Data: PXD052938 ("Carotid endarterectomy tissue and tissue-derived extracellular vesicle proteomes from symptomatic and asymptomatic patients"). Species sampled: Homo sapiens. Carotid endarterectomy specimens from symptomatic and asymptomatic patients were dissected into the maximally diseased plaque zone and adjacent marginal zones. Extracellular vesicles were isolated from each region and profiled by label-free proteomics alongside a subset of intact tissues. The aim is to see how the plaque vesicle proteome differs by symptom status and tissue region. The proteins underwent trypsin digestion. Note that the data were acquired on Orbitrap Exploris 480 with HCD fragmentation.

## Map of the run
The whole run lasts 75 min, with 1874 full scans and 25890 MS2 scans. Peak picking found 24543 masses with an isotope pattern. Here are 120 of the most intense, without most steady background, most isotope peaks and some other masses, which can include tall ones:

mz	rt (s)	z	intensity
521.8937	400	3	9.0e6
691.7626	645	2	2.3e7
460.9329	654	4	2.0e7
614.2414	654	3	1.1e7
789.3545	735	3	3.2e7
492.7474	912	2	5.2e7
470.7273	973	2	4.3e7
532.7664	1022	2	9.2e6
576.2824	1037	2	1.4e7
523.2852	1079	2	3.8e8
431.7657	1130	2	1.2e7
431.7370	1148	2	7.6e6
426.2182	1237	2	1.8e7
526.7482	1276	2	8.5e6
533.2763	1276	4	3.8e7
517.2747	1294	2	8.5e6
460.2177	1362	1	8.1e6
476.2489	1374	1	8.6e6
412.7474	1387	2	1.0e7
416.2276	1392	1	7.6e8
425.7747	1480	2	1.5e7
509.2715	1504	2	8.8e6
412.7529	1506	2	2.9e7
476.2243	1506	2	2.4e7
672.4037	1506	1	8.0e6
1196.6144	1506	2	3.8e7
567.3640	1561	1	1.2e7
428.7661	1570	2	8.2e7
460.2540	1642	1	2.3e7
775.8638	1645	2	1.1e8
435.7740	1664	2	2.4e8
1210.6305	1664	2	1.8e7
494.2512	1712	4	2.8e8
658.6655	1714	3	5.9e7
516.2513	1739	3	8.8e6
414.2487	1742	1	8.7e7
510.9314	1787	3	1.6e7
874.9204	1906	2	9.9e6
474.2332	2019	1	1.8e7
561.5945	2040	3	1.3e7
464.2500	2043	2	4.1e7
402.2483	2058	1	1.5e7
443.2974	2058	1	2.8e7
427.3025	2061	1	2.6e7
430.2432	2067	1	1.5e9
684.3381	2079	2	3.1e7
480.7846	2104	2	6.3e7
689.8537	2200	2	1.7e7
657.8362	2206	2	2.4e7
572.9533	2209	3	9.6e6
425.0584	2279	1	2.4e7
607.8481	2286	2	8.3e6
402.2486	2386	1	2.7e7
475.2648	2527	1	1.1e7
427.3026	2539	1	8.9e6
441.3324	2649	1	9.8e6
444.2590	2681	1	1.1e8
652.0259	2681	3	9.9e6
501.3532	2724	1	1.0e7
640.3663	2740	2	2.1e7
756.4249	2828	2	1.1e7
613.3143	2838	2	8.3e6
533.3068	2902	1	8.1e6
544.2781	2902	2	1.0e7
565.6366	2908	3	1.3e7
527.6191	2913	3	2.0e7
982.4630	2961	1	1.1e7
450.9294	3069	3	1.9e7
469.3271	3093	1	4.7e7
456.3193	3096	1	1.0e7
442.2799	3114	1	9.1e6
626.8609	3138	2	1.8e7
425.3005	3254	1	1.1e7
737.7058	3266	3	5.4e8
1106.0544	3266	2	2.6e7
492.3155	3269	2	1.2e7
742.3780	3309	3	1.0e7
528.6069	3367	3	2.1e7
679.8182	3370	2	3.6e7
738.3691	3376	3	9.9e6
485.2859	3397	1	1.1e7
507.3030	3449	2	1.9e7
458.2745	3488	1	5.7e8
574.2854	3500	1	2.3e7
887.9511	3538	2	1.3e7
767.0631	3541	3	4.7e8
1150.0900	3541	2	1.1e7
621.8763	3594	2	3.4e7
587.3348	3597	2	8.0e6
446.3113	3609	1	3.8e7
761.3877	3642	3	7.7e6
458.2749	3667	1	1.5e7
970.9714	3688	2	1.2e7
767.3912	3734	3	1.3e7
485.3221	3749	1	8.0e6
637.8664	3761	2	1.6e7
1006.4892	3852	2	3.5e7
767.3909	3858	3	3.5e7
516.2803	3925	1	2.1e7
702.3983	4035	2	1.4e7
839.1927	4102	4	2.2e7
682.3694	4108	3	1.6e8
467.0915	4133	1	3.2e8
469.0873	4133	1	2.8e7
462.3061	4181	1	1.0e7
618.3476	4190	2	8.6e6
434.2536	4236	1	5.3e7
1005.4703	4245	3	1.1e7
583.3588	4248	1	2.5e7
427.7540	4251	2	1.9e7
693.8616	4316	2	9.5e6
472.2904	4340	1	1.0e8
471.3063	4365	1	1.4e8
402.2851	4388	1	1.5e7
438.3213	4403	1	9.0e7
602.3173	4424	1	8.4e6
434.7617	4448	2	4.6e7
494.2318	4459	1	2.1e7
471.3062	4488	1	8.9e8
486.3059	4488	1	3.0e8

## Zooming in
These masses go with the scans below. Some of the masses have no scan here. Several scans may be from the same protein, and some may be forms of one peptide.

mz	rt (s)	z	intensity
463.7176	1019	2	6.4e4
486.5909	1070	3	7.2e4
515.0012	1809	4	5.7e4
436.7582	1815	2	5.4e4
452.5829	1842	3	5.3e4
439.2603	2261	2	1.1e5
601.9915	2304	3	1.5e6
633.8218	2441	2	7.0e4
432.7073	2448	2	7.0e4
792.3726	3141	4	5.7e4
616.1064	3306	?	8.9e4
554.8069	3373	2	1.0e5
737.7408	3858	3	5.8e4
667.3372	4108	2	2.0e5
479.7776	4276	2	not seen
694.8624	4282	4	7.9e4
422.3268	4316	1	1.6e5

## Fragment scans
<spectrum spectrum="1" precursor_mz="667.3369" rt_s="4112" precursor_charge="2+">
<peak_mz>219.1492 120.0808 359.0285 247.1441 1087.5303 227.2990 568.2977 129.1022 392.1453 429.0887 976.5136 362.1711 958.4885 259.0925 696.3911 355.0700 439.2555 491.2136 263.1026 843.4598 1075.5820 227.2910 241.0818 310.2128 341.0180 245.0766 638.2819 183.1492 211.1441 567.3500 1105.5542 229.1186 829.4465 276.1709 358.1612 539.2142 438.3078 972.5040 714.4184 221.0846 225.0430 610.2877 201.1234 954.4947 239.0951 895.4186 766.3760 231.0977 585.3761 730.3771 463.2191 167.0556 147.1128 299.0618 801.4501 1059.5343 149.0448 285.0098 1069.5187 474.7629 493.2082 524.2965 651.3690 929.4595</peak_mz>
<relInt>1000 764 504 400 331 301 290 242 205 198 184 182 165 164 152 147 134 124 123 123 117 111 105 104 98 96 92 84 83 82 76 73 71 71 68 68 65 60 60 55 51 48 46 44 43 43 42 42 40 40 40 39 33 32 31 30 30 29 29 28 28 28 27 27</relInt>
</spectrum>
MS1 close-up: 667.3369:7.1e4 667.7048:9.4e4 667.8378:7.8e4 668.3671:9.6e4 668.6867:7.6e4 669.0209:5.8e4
Fragment matches: no assignments
Match: not identified

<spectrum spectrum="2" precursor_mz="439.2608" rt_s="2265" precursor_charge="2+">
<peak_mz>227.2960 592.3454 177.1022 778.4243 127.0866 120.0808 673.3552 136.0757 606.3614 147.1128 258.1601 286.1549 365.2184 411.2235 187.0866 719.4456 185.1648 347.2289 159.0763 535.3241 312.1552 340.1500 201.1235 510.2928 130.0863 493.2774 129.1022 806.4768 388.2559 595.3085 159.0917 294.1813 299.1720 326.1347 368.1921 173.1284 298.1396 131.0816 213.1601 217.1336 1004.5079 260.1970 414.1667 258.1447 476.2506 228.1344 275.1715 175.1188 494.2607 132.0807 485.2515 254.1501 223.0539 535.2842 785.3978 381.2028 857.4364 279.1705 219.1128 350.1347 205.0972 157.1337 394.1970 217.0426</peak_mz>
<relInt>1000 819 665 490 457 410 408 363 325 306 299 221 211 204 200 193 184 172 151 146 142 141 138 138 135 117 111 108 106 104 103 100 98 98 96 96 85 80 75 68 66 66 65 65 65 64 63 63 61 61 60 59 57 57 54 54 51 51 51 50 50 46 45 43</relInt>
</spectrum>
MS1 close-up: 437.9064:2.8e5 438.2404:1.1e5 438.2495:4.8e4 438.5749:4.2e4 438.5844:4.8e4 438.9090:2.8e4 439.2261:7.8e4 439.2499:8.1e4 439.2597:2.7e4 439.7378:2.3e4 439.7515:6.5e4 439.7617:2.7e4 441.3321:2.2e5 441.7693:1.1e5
Fragment matches: y1 (147.1128); y2 (275.1715); y3 (388.2559); y4 (535.3241); y5 (606.3614); y6 (719.4456); y7 (806.4768); b2 (159.0763); y1-H2O (129.1022); y1-NH3 (130.0863); y2-NH3 (258.1447); b3-H2O (254.1501); a2 (131.0816); F immonium (120.0808)
Match: ASLAFLQK, near certain, 99%
Probably mixed in: VWVQAFK (2+), giving b2 (286.1549); y2 (294.1813); y3 (365.2184); y4 (493.2774); y5 (592.3454); y6 (778.4243)

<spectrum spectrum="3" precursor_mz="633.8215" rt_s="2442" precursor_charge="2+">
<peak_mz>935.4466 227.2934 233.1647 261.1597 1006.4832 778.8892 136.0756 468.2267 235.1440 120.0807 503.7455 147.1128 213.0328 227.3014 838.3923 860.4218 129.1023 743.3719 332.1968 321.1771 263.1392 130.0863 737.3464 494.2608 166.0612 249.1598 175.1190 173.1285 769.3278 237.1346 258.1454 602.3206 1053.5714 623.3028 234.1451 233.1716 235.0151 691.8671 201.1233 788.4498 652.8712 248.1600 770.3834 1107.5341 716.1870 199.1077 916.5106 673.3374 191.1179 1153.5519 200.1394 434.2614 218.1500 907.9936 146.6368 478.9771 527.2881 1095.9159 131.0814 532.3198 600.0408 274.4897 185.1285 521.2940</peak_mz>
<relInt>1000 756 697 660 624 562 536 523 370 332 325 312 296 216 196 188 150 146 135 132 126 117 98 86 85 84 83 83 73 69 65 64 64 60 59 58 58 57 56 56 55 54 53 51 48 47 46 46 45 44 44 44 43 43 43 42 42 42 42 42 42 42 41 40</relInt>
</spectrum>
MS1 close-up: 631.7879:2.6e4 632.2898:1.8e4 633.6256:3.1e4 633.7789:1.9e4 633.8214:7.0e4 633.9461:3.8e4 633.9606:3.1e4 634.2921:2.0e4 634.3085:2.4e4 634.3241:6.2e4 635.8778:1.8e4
Fragment matches: y1 (147.1128); y4 (494.2608); y5 (623.3028); y6 (737.3464); y7 (838.3923); y8 (935.4466); y8^2+ (468.2267); y9 (1006.4832); y9^2+ (503.7455); y10 (1153.5519); b2 (261.1597); b3 (332.1968); y1-H2O (129.1023); y1-NH3 (130.0863); y2-H2O (258.1454); a2 (233.1647); internal-PT (199.1077); F immonium (120.0807)
Match: LFAPTNEAFEK, near certain, 99%

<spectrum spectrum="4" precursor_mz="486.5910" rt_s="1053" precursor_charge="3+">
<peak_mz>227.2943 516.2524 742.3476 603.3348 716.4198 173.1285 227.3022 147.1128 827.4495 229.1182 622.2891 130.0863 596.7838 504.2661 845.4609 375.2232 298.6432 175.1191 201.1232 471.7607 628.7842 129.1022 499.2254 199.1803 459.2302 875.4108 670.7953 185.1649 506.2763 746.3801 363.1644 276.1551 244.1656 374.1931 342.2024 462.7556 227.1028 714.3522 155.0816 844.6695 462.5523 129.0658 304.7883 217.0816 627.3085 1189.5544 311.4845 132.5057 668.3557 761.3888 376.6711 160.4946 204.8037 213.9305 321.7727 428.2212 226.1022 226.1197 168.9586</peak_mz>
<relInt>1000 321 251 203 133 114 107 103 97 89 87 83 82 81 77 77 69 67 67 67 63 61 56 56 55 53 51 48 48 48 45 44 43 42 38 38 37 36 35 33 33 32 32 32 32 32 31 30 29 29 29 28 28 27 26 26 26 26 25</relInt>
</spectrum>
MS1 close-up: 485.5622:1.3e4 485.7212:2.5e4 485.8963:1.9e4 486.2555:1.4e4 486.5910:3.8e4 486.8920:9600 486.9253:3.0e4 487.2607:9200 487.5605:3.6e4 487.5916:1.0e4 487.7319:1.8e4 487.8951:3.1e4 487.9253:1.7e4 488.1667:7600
Fragment matches: y1 (147.1128); y2 (276.1551); y3 (375.2232); y4 (504.2661); y5 (603.3348); y6 (716.4198); y7 (845.4609); y8^2+ (471.7607); b4 (459.2302); b5 (516.2524); b7 (742.3476); b8^2+ (428.2212); y1-H2O (129.1022); y1-NH3 (130.0863); y7-H2O (827.4495); y8-H2O^2+ (462.7556); b5-NH3 (499.2254); b6-NH3^2+ (298.6432); b7-NH3^2+ (363.1644); a7 (714.3522); internal-EIV (342.2024)
Match: SRSQGPEIVEVEK, near certain, 99%

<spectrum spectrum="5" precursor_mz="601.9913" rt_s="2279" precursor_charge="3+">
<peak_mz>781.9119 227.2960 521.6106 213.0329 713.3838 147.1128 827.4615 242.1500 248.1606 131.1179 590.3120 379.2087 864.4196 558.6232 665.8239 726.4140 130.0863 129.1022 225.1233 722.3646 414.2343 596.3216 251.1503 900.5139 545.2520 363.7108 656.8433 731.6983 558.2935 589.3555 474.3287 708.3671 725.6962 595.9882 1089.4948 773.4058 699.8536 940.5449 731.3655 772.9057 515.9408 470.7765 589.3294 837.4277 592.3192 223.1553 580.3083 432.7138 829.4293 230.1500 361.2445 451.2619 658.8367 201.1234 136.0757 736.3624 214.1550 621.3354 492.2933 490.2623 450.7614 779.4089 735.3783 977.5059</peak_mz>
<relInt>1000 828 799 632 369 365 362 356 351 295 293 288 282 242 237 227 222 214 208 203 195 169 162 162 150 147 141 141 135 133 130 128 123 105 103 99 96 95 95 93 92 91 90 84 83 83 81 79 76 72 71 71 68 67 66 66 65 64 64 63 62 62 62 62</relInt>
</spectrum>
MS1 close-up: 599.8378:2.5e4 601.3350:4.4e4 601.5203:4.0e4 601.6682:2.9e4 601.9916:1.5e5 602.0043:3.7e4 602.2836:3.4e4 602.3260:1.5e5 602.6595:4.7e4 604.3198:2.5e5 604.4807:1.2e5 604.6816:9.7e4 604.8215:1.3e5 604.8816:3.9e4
Fragment matches: y1 (147.1128); y2 (248.1606); y3 (361.2445); y4 (474.3287); y5 (589.3555); y6 (726.4140); y6^2+ (363.7108); y7 (827.4615); y7^2+ (414.2343); y8 (940.5449); y8^2+ (470.7765); y10^2+ (592.3192); y11^2+ (656.8433); y12^2+ (713.3838); y13^2+ (781.9119); y13^3+ (521.6106); b2 (242.1500); b3 (379.2087); b4 (492.2933); b5 (621.3354); b6 (735.3783); b7 (864.4196); b7^2+ (432.7138); b8 (977.5059); b11^2+ (665.8239); b12^2+ (722.3646); b14^2+ (829.4293); y1-H2O (129.1022); y1-NH3 (130.0863); y2-H2O (230.1500); y13-H2O^2+ (772.9057); y13-NH3^2+ (773.4058); y14-NH3^2+ (837.4277); b2-NH3 (225.1233); a2 (214.1550); p-H2O^3+ (595.9882); p-NH3^3+ (596.3216); internal-HL-CO (223.1553); internal-HL (251.1503)
Match: LQHLENELTHDIITK, near certain, 99%

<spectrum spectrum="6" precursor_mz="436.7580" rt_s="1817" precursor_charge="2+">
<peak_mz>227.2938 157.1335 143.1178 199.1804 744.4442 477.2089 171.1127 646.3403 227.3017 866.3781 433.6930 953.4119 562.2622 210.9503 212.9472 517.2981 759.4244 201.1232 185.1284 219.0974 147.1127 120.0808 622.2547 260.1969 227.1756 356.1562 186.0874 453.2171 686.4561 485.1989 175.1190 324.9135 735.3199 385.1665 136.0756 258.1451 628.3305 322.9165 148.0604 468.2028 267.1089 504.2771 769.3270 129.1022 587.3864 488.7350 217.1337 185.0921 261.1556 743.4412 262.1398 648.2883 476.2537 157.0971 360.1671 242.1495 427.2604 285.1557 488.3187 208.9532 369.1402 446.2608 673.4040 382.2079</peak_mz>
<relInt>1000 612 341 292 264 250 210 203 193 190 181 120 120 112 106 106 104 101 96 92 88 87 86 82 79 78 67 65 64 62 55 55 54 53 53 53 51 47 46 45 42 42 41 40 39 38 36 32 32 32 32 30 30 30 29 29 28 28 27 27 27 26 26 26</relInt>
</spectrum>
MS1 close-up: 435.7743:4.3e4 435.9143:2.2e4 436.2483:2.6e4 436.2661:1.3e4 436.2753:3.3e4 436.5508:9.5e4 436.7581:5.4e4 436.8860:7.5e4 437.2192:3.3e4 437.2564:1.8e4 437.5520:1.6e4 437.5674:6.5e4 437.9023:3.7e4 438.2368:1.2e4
Fragment matches: y1 (147.1127); y2 (260.1969); y4 (446.2608); y5 (517.2981); y6 (646.3403); y7 (759.4244); b2 (227.1756); y1-H2O (129.1022); y6-H2O (628.3305); a2 (199.1804)
Match: LLEAADLK, very likely, 95%

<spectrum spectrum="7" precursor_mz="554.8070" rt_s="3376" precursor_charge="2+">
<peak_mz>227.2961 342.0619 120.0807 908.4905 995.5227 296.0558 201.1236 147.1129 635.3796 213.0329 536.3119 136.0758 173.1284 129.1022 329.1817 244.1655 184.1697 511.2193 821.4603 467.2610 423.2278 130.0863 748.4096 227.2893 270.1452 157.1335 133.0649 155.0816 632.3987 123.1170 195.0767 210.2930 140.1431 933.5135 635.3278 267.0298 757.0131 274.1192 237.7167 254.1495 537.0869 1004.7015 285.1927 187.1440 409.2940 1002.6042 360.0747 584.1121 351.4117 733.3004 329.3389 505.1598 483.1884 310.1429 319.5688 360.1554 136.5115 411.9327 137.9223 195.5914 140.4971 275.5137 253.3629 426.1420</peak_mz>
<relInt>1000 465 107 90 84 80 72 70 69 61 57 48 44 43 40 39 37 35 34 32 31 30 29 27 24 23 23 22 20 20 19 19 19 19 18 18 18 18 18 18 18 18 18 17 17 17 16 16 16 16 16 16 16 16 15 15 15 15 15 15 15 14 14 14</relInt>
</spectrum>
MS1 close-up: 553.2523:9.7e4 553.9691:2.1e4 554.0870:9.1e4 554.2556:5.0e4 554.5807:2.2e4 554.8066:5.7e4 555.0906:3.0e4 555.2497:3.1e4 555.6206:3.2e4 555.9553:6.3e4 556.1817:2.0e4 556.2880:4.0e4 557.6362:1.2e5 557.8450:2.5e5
Fragment matches: y1 (147.1129); y2 (310.1429); y3 (423.2278); y4 (536.3119); y5 (635.3796); y6 (821.4603); y7 (908.4905); y8 (995.5227); b2 (201.1236); y1-H2O (129.1022); y1-NH3 (130.0863); b3-H2O (270.1452); a2 (173.1284)
Match: LSSWVLLM[+31.9898]K, very likely, 90%

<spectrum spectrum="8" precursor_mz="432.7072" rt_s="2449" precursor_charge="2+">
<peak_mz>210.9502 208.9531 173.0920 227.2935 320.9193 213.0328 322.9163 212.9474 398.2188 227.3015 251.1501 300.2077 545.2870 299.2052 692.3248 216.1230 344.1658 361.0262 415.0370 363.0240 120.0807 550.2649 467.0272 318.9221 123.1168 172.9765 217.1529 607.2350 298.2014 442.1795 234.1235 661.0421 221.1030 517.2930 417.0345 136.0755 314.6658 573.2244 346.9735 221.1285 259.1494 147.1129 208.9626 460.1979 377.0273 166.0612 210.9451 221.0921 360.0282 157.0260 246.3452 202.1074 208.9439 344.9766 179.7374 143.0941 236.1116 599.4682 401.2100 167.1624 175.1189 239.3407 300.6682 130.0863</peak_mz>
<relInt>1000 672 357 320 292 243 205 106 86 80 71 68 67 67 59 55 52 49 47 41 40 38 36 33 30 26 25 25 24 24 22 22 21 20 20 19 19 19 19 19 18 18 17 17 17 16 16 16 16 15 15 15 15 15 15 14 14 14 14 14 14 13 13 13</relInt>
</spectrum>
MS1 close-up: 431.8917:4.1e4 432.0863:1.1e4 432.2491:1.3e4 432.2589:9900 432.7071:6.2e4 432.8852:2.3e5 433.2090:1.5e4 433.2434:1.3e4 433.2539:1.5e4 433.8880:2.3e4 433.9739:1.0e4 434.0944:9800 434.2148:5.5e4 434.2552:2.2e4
Fragment matches: y2 (173.0920); b2 (251.1501); b3 (398.2188); b4 (545.2870); b5 (692.3248); y5-CH4SO (550.2649); a4 (517.2930); F immonium (120.0807)
Match: LHFFM[+15.9949]PG, toss-up, 40%

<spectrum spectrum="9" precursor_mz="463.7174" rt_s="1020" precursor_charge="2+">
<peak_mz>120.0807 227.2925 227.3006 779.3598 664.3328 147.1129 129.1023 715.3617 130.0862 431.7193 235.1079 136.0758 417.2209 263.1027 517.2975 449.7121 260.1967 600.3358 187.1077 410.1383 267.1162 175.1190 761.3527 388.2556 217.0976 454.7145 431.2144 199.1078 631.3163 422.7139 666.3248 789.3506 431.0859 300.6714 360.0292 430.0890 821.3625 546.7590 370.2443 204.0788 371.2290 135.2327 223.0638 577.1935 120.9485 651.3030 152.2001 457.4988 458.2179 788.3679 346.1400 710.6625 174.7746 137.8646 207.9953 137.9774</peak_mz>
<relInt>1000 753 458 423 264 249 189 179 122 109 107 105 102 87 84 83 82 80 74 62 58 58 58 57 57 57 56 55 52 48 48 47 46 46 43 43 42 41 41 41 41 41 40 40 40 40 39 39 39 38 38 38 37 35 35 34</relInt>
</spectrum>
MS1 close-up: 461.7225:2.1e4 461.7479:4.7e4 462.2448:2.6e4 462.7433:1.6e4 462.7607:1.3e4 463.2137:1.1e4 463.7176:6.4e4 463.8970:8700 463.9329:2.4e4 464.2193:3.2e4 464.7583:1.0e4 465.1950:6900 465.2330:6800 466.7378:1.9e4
Fragment matches: y1 (147.1129); y2 (260.1967); y3 (388.2556); y4 (517.2975); y5 (664.3328); y6 (779.3598); b2 (263.1027); b3 (410.1383); y1-H2O (129.1023); y1-NH3 (130.0862); y3-H2O (370.2443); y3-NH3 (371.2290); y5-CH4SO (600.3358); y6-CH4SO (715.3617); y6-H2O (761.3527); b3-CH4SO (346.1400); a2 (235.1079); p-CH4SO^2+ (431.7193); p-H2O^2+ (454.7145); F immonium (120.0807)
Match: FDM[+15.9949]EQLK, near certain, 99%

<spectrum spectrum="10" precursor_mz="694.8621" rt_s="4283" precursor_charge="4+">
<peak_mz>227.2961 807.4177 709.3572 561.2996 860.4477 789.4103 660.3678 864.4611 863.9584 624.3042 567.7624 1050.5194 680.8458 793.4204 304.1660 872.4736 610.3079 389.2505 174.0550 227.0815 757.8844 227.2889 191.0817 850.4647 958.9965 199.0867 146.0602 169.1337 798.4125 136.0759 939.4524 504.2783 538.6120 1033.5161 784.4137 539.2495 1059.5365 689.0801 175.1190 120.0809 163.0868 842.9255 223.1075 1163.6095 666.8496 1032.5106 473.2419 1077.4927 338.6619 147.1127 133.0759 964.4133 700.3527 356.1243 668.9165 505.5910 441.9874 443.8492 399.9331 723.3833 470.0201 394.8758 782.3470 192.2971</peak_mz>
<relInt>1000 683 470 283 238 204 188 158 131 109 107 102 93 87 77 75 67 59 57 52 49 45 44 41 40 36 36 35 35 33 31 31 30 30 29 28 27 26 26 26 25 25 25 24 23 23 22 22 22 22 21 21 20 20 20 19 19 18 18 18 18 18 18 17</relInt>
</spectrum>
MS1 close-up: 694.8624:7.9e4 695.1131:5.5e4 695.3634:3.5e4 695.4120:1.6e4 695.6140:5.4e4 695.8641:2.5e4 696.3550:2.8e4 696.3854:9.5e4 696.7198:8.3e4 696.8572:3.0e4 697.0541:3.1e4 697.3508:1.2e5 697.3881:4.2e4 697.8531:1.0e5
Fragment matches: y1 (175.1190); y3 (389.2505); y4 (504.2783); y5 (561.2996); y6 (660.3678); y7 (789.4103); y8 (860.4477); y9 (1050.5194); y10 (1163.6095); y16^2+ (850.4647); b8 (964.4133); b9 (1077.4927); b9^2+ (539.2495); b10^2+ (567.7624); b11^2+ (624.3042); b12^2+ (680.8458); b13^2+ (709.3572); b13^3+ (473.2419); b14^2+ (757.8844); b14^3+ (505.5910); b15^2+ (807.4177); b15^3+ (538.6120); b16^2+ (863.9584); b17^2+ (958.9965); y9-H2O (1032.5106); b3-H2O^2+ (163.0868); b13-H2O^2+ (700.3527); b15-H2O^2+ (798.4125); internal-IW[+3.9949] (304.1660); b16^2+ 13C (864.4611)
Match: ERGPEEEHLGILGPVIW[+3.9949]AEVGDTIR, very likely, 90%

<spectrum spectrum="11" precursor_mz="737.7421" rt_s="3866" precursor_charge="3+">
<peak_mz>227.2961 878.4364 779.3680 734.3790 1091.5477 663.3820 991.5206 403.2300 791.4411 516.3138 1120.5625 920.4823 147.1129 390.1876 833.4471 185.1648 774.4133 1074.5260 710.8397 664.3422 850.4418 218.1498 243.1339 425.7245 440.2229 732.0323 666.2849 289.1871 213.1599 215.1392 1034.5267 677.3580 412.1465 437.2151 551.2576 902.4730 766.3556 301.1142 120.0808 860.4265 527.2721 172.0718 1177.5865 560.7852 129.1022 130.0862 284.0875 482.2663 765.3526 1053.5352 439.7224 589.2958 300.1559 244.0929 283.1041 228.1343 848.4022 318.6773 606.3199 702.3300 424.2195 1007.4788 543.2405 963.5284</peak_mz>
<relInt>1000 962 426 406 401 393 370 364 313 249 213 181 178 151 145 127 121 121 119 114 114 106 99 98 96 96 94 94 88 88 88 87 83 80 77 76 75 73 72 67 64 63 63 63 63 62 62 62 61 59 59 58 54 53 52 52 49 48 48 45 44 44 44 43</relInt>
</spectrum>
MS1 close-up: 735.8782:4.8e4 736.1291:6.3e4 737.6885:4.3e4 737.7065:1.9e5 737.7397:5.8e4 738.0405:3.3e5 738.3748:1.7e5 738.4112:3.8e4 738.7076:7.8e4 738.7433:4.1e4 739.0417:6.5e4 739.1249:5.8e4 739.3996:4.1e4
Fragment matches: y5 (606.3199); y6 (677.3580); y7 (734.3790); y8 (833.4471); b2 (213.1599); y5-NH3 (589.2958); y19-NH3^2+ (991.5206); a2 (185.1648)
Match: VLPIDHVYGTLGIVGATTTQR, very likely, 85%

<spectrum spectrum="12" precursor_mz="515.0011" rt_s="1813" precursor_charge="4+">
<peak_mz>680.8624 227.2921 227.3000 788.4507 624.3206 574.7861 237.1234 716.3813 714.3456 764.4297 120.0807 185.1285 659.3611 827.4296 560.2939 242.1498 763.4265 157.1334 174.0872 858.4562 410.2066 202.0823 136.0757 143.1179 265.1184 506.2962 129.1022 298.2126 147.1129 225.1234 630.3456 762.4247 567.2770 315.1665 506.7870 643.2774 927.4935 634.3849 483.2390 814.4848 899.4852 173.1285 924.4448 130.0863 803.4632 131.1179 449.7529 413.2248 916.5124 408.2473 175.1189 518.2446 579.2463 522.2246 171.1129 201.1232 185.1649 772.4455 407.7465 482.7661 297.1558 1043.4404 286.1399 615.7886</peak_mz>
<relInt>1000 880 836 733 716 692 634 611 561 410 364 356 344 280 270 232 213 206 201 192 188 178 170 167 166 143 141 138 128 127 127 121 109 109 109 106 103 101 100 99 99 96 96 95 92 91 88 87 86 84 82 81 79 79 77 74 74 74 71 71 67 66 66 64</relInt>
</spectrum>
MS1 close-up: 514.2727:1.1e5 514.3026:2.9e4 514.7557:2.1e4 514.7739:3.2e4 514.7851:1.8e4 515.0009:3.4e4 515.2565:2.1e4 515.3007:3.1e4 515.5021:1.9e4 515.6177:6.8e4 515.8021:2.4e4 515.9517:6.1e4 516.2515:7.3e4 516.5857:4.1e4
Fragment matches: y1 (175.1189); y3 (413.2248); y4 (560.2939); y5 (659.3611); y6 (772.4455); b5 (643.2774); b9 (1043.4404); b9^2+ (522.2246); b10^2+ (579.2463); F immonium (120.0807)
Match: FQEHTVDGENQIVFTHR, very likely, 90%

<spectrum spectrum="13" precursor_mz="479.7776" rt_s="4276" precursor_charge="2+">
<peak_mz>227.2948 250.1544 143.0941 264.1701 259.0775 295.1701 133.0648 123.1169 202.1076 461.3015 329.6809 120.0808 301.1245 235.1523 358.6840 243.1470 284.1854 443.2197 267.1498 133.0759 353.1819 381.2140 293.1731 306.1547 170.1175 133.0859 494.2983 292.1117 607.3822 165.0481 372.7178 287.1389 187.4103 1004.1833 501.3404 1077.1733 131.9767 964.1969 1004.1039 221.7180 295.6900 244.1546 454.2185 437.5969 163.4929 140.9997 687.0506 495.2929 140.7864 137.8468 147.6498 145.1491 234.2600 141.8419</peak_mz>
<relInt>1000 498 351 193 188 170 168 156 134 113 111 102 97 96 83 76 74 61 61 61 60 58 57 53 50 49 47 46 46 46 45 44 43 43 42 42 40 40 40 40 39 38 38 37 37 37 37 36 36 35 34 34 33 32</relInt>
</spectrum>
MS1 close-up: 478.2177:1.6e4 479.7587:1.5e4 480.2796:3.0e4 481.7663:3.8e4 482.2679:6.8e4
Fragment matches: no assignments
Match: unknown

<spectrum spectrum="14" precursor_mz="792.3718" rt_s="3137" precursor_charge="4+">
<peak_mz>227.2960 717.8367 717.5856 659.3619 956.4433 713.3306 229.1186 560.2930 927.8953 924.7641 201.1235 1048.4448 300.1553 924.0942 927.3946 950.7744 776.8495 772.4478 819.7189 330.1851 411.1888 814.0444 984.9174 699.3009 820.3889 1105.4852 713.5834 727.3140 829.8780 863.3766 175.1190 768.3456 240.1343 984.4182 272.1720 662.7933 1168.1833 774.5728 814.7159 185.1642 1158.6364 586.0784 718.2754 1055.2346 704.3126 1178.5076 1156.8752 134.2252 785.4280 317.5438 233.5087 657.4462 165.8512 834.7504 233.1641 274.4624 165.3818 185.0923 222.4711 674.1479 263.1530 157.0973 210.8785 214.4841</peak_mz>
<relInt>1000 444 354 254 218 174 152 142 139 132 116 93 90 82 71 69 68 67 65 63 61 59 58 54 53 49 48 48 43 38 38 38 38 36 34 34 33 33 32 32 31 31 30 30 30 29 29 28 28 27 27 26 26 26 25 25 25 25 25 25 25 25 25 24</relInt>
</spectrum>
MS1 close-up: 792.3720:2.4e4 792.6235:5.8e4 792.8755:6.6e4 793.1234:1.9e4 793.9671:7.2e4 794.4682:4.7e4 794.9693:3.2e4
Relative to scan 12, the neutral mass is about 1109.48 Da heavier. Recurring here: that scan's y1, y4, y5 and y6.
Fragment matches: y1 (175.1190); y4 (560.2930); y5 (659.3619); y5^2+ (330.1851); y6 (772.4478); y21^3+ (819.7189); y24^3+ (924.0942); y25^3+ (956.4433); y25^4+ (717.5856); b2 (229.1186); b3 (300.1553); a2 (201.1235); internal-PPSE (411.1888); y25^4+ 13C (717.8367)
Match: DLAPPSEPSESFQEHTVDGENQIVFTHR, very likely, 90%

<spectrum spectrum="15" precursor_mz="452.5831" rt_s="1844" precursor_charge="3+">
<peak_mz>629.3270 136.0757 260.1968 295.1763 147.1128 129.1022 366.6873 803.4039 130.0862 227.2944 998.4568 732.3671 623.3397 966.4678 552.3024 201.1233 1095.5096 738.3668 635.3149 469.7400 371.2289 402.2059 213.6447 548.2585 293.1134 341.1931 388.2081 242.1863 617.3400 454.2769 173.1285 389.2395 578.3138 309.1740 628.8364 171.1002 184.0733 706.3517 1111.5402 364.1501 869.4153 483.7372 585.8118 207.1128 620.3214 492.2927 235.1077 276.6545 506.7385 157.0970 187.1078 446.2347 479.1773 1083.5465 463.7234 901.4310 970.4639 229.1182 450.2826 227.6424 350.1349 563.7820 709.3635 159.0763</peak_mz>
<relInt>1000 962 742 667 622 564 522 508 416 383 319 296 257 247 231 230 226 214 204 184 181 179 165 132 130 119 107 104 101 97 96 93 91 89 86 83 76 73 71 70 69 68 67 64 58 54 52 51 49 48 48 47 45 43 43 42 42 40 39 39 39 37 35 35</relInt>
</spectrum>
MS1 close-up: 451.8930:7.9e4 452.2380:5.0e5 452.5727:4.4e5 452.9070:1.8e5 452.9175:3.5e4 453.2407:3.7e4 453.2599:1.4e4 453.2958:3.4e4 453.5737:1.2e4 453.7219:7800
Fragment matches: y1 (147.1128); y2 (260.1968); y11^2+ (578.3138); y12^2+ (628.8364); b2 (201.1233); y1-H2O (129.1022); y1-NH3 (130.0862); y2-H2O (242.1863); y12-NH3^2+ (620.3214); b8-H2O^2+ (388.2081); a2 (173.1285)
Match: VTGEVHIGGVM[+15.9949]LK, very likely, 90%

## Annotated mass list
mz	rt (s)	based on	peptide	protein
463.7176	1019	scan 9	FDM[+15.9949]EQLK	PLA2G7
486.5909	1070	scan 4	SRSQGPEIVEVEK	MRC1
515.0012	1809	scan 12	FQEHTVDGENQIVFTHR	TNC
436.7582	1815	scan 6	LLEAADLK	POSTN
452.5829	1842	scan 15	VTGEVHIGGVM[+15.9949]LK	FERMT2
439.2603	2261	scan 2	ASLAFLQK	PLA2G7
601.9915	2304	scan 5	LQHLENELTHDIITK	SERPINA1
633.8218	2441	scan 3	LFAPTNEAFEK	POSTN
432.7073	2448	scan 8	LHFFM[+15.9949]PG (only a guess)	TUBB (or a close relative), if the peptide is right
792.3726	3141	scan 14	DLAPPSEPSESFQEHTVDGENQIVFTHR	TNC
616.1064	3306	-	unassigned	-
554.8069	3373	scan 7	LSSWVLLM[+31.9898]K	SERPINA1
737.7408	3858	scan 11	VLPIDHVYGTLGIVGATTTQR	POSTN
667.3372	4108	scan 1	unassigned	-
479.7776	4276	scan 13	unassigned	-
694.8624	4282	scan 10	ERGPEEEHLGILGPVIW[+3.9949]AEVGDTIR	CP
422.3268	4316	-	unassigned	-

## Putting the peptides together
- Scans 2 and 9: 2 peptides of Platelet-activating factor acetylhydrolase (PLA2G7, Q13093). These scans cover residues 253-259 and 387-394 of its 441 residues.
- Scans 3, 6 and 11: 3 peptides of Periostin (POSTN, Q15063). These scans cover residues 95-115, 271-281 and 515-522 of its 836 residues.
- Scans 5 and 7: 2 peptides of Alpha-1-antitrypsin (SERPINA1, P01009). These scans cover residues 259-267 and 284-298 of its 418 residues.
- Scans 12 and 14: 2 peptides of Tenascin (TNC, P24821). These scans cover residues 76-103 of its 2201 residues.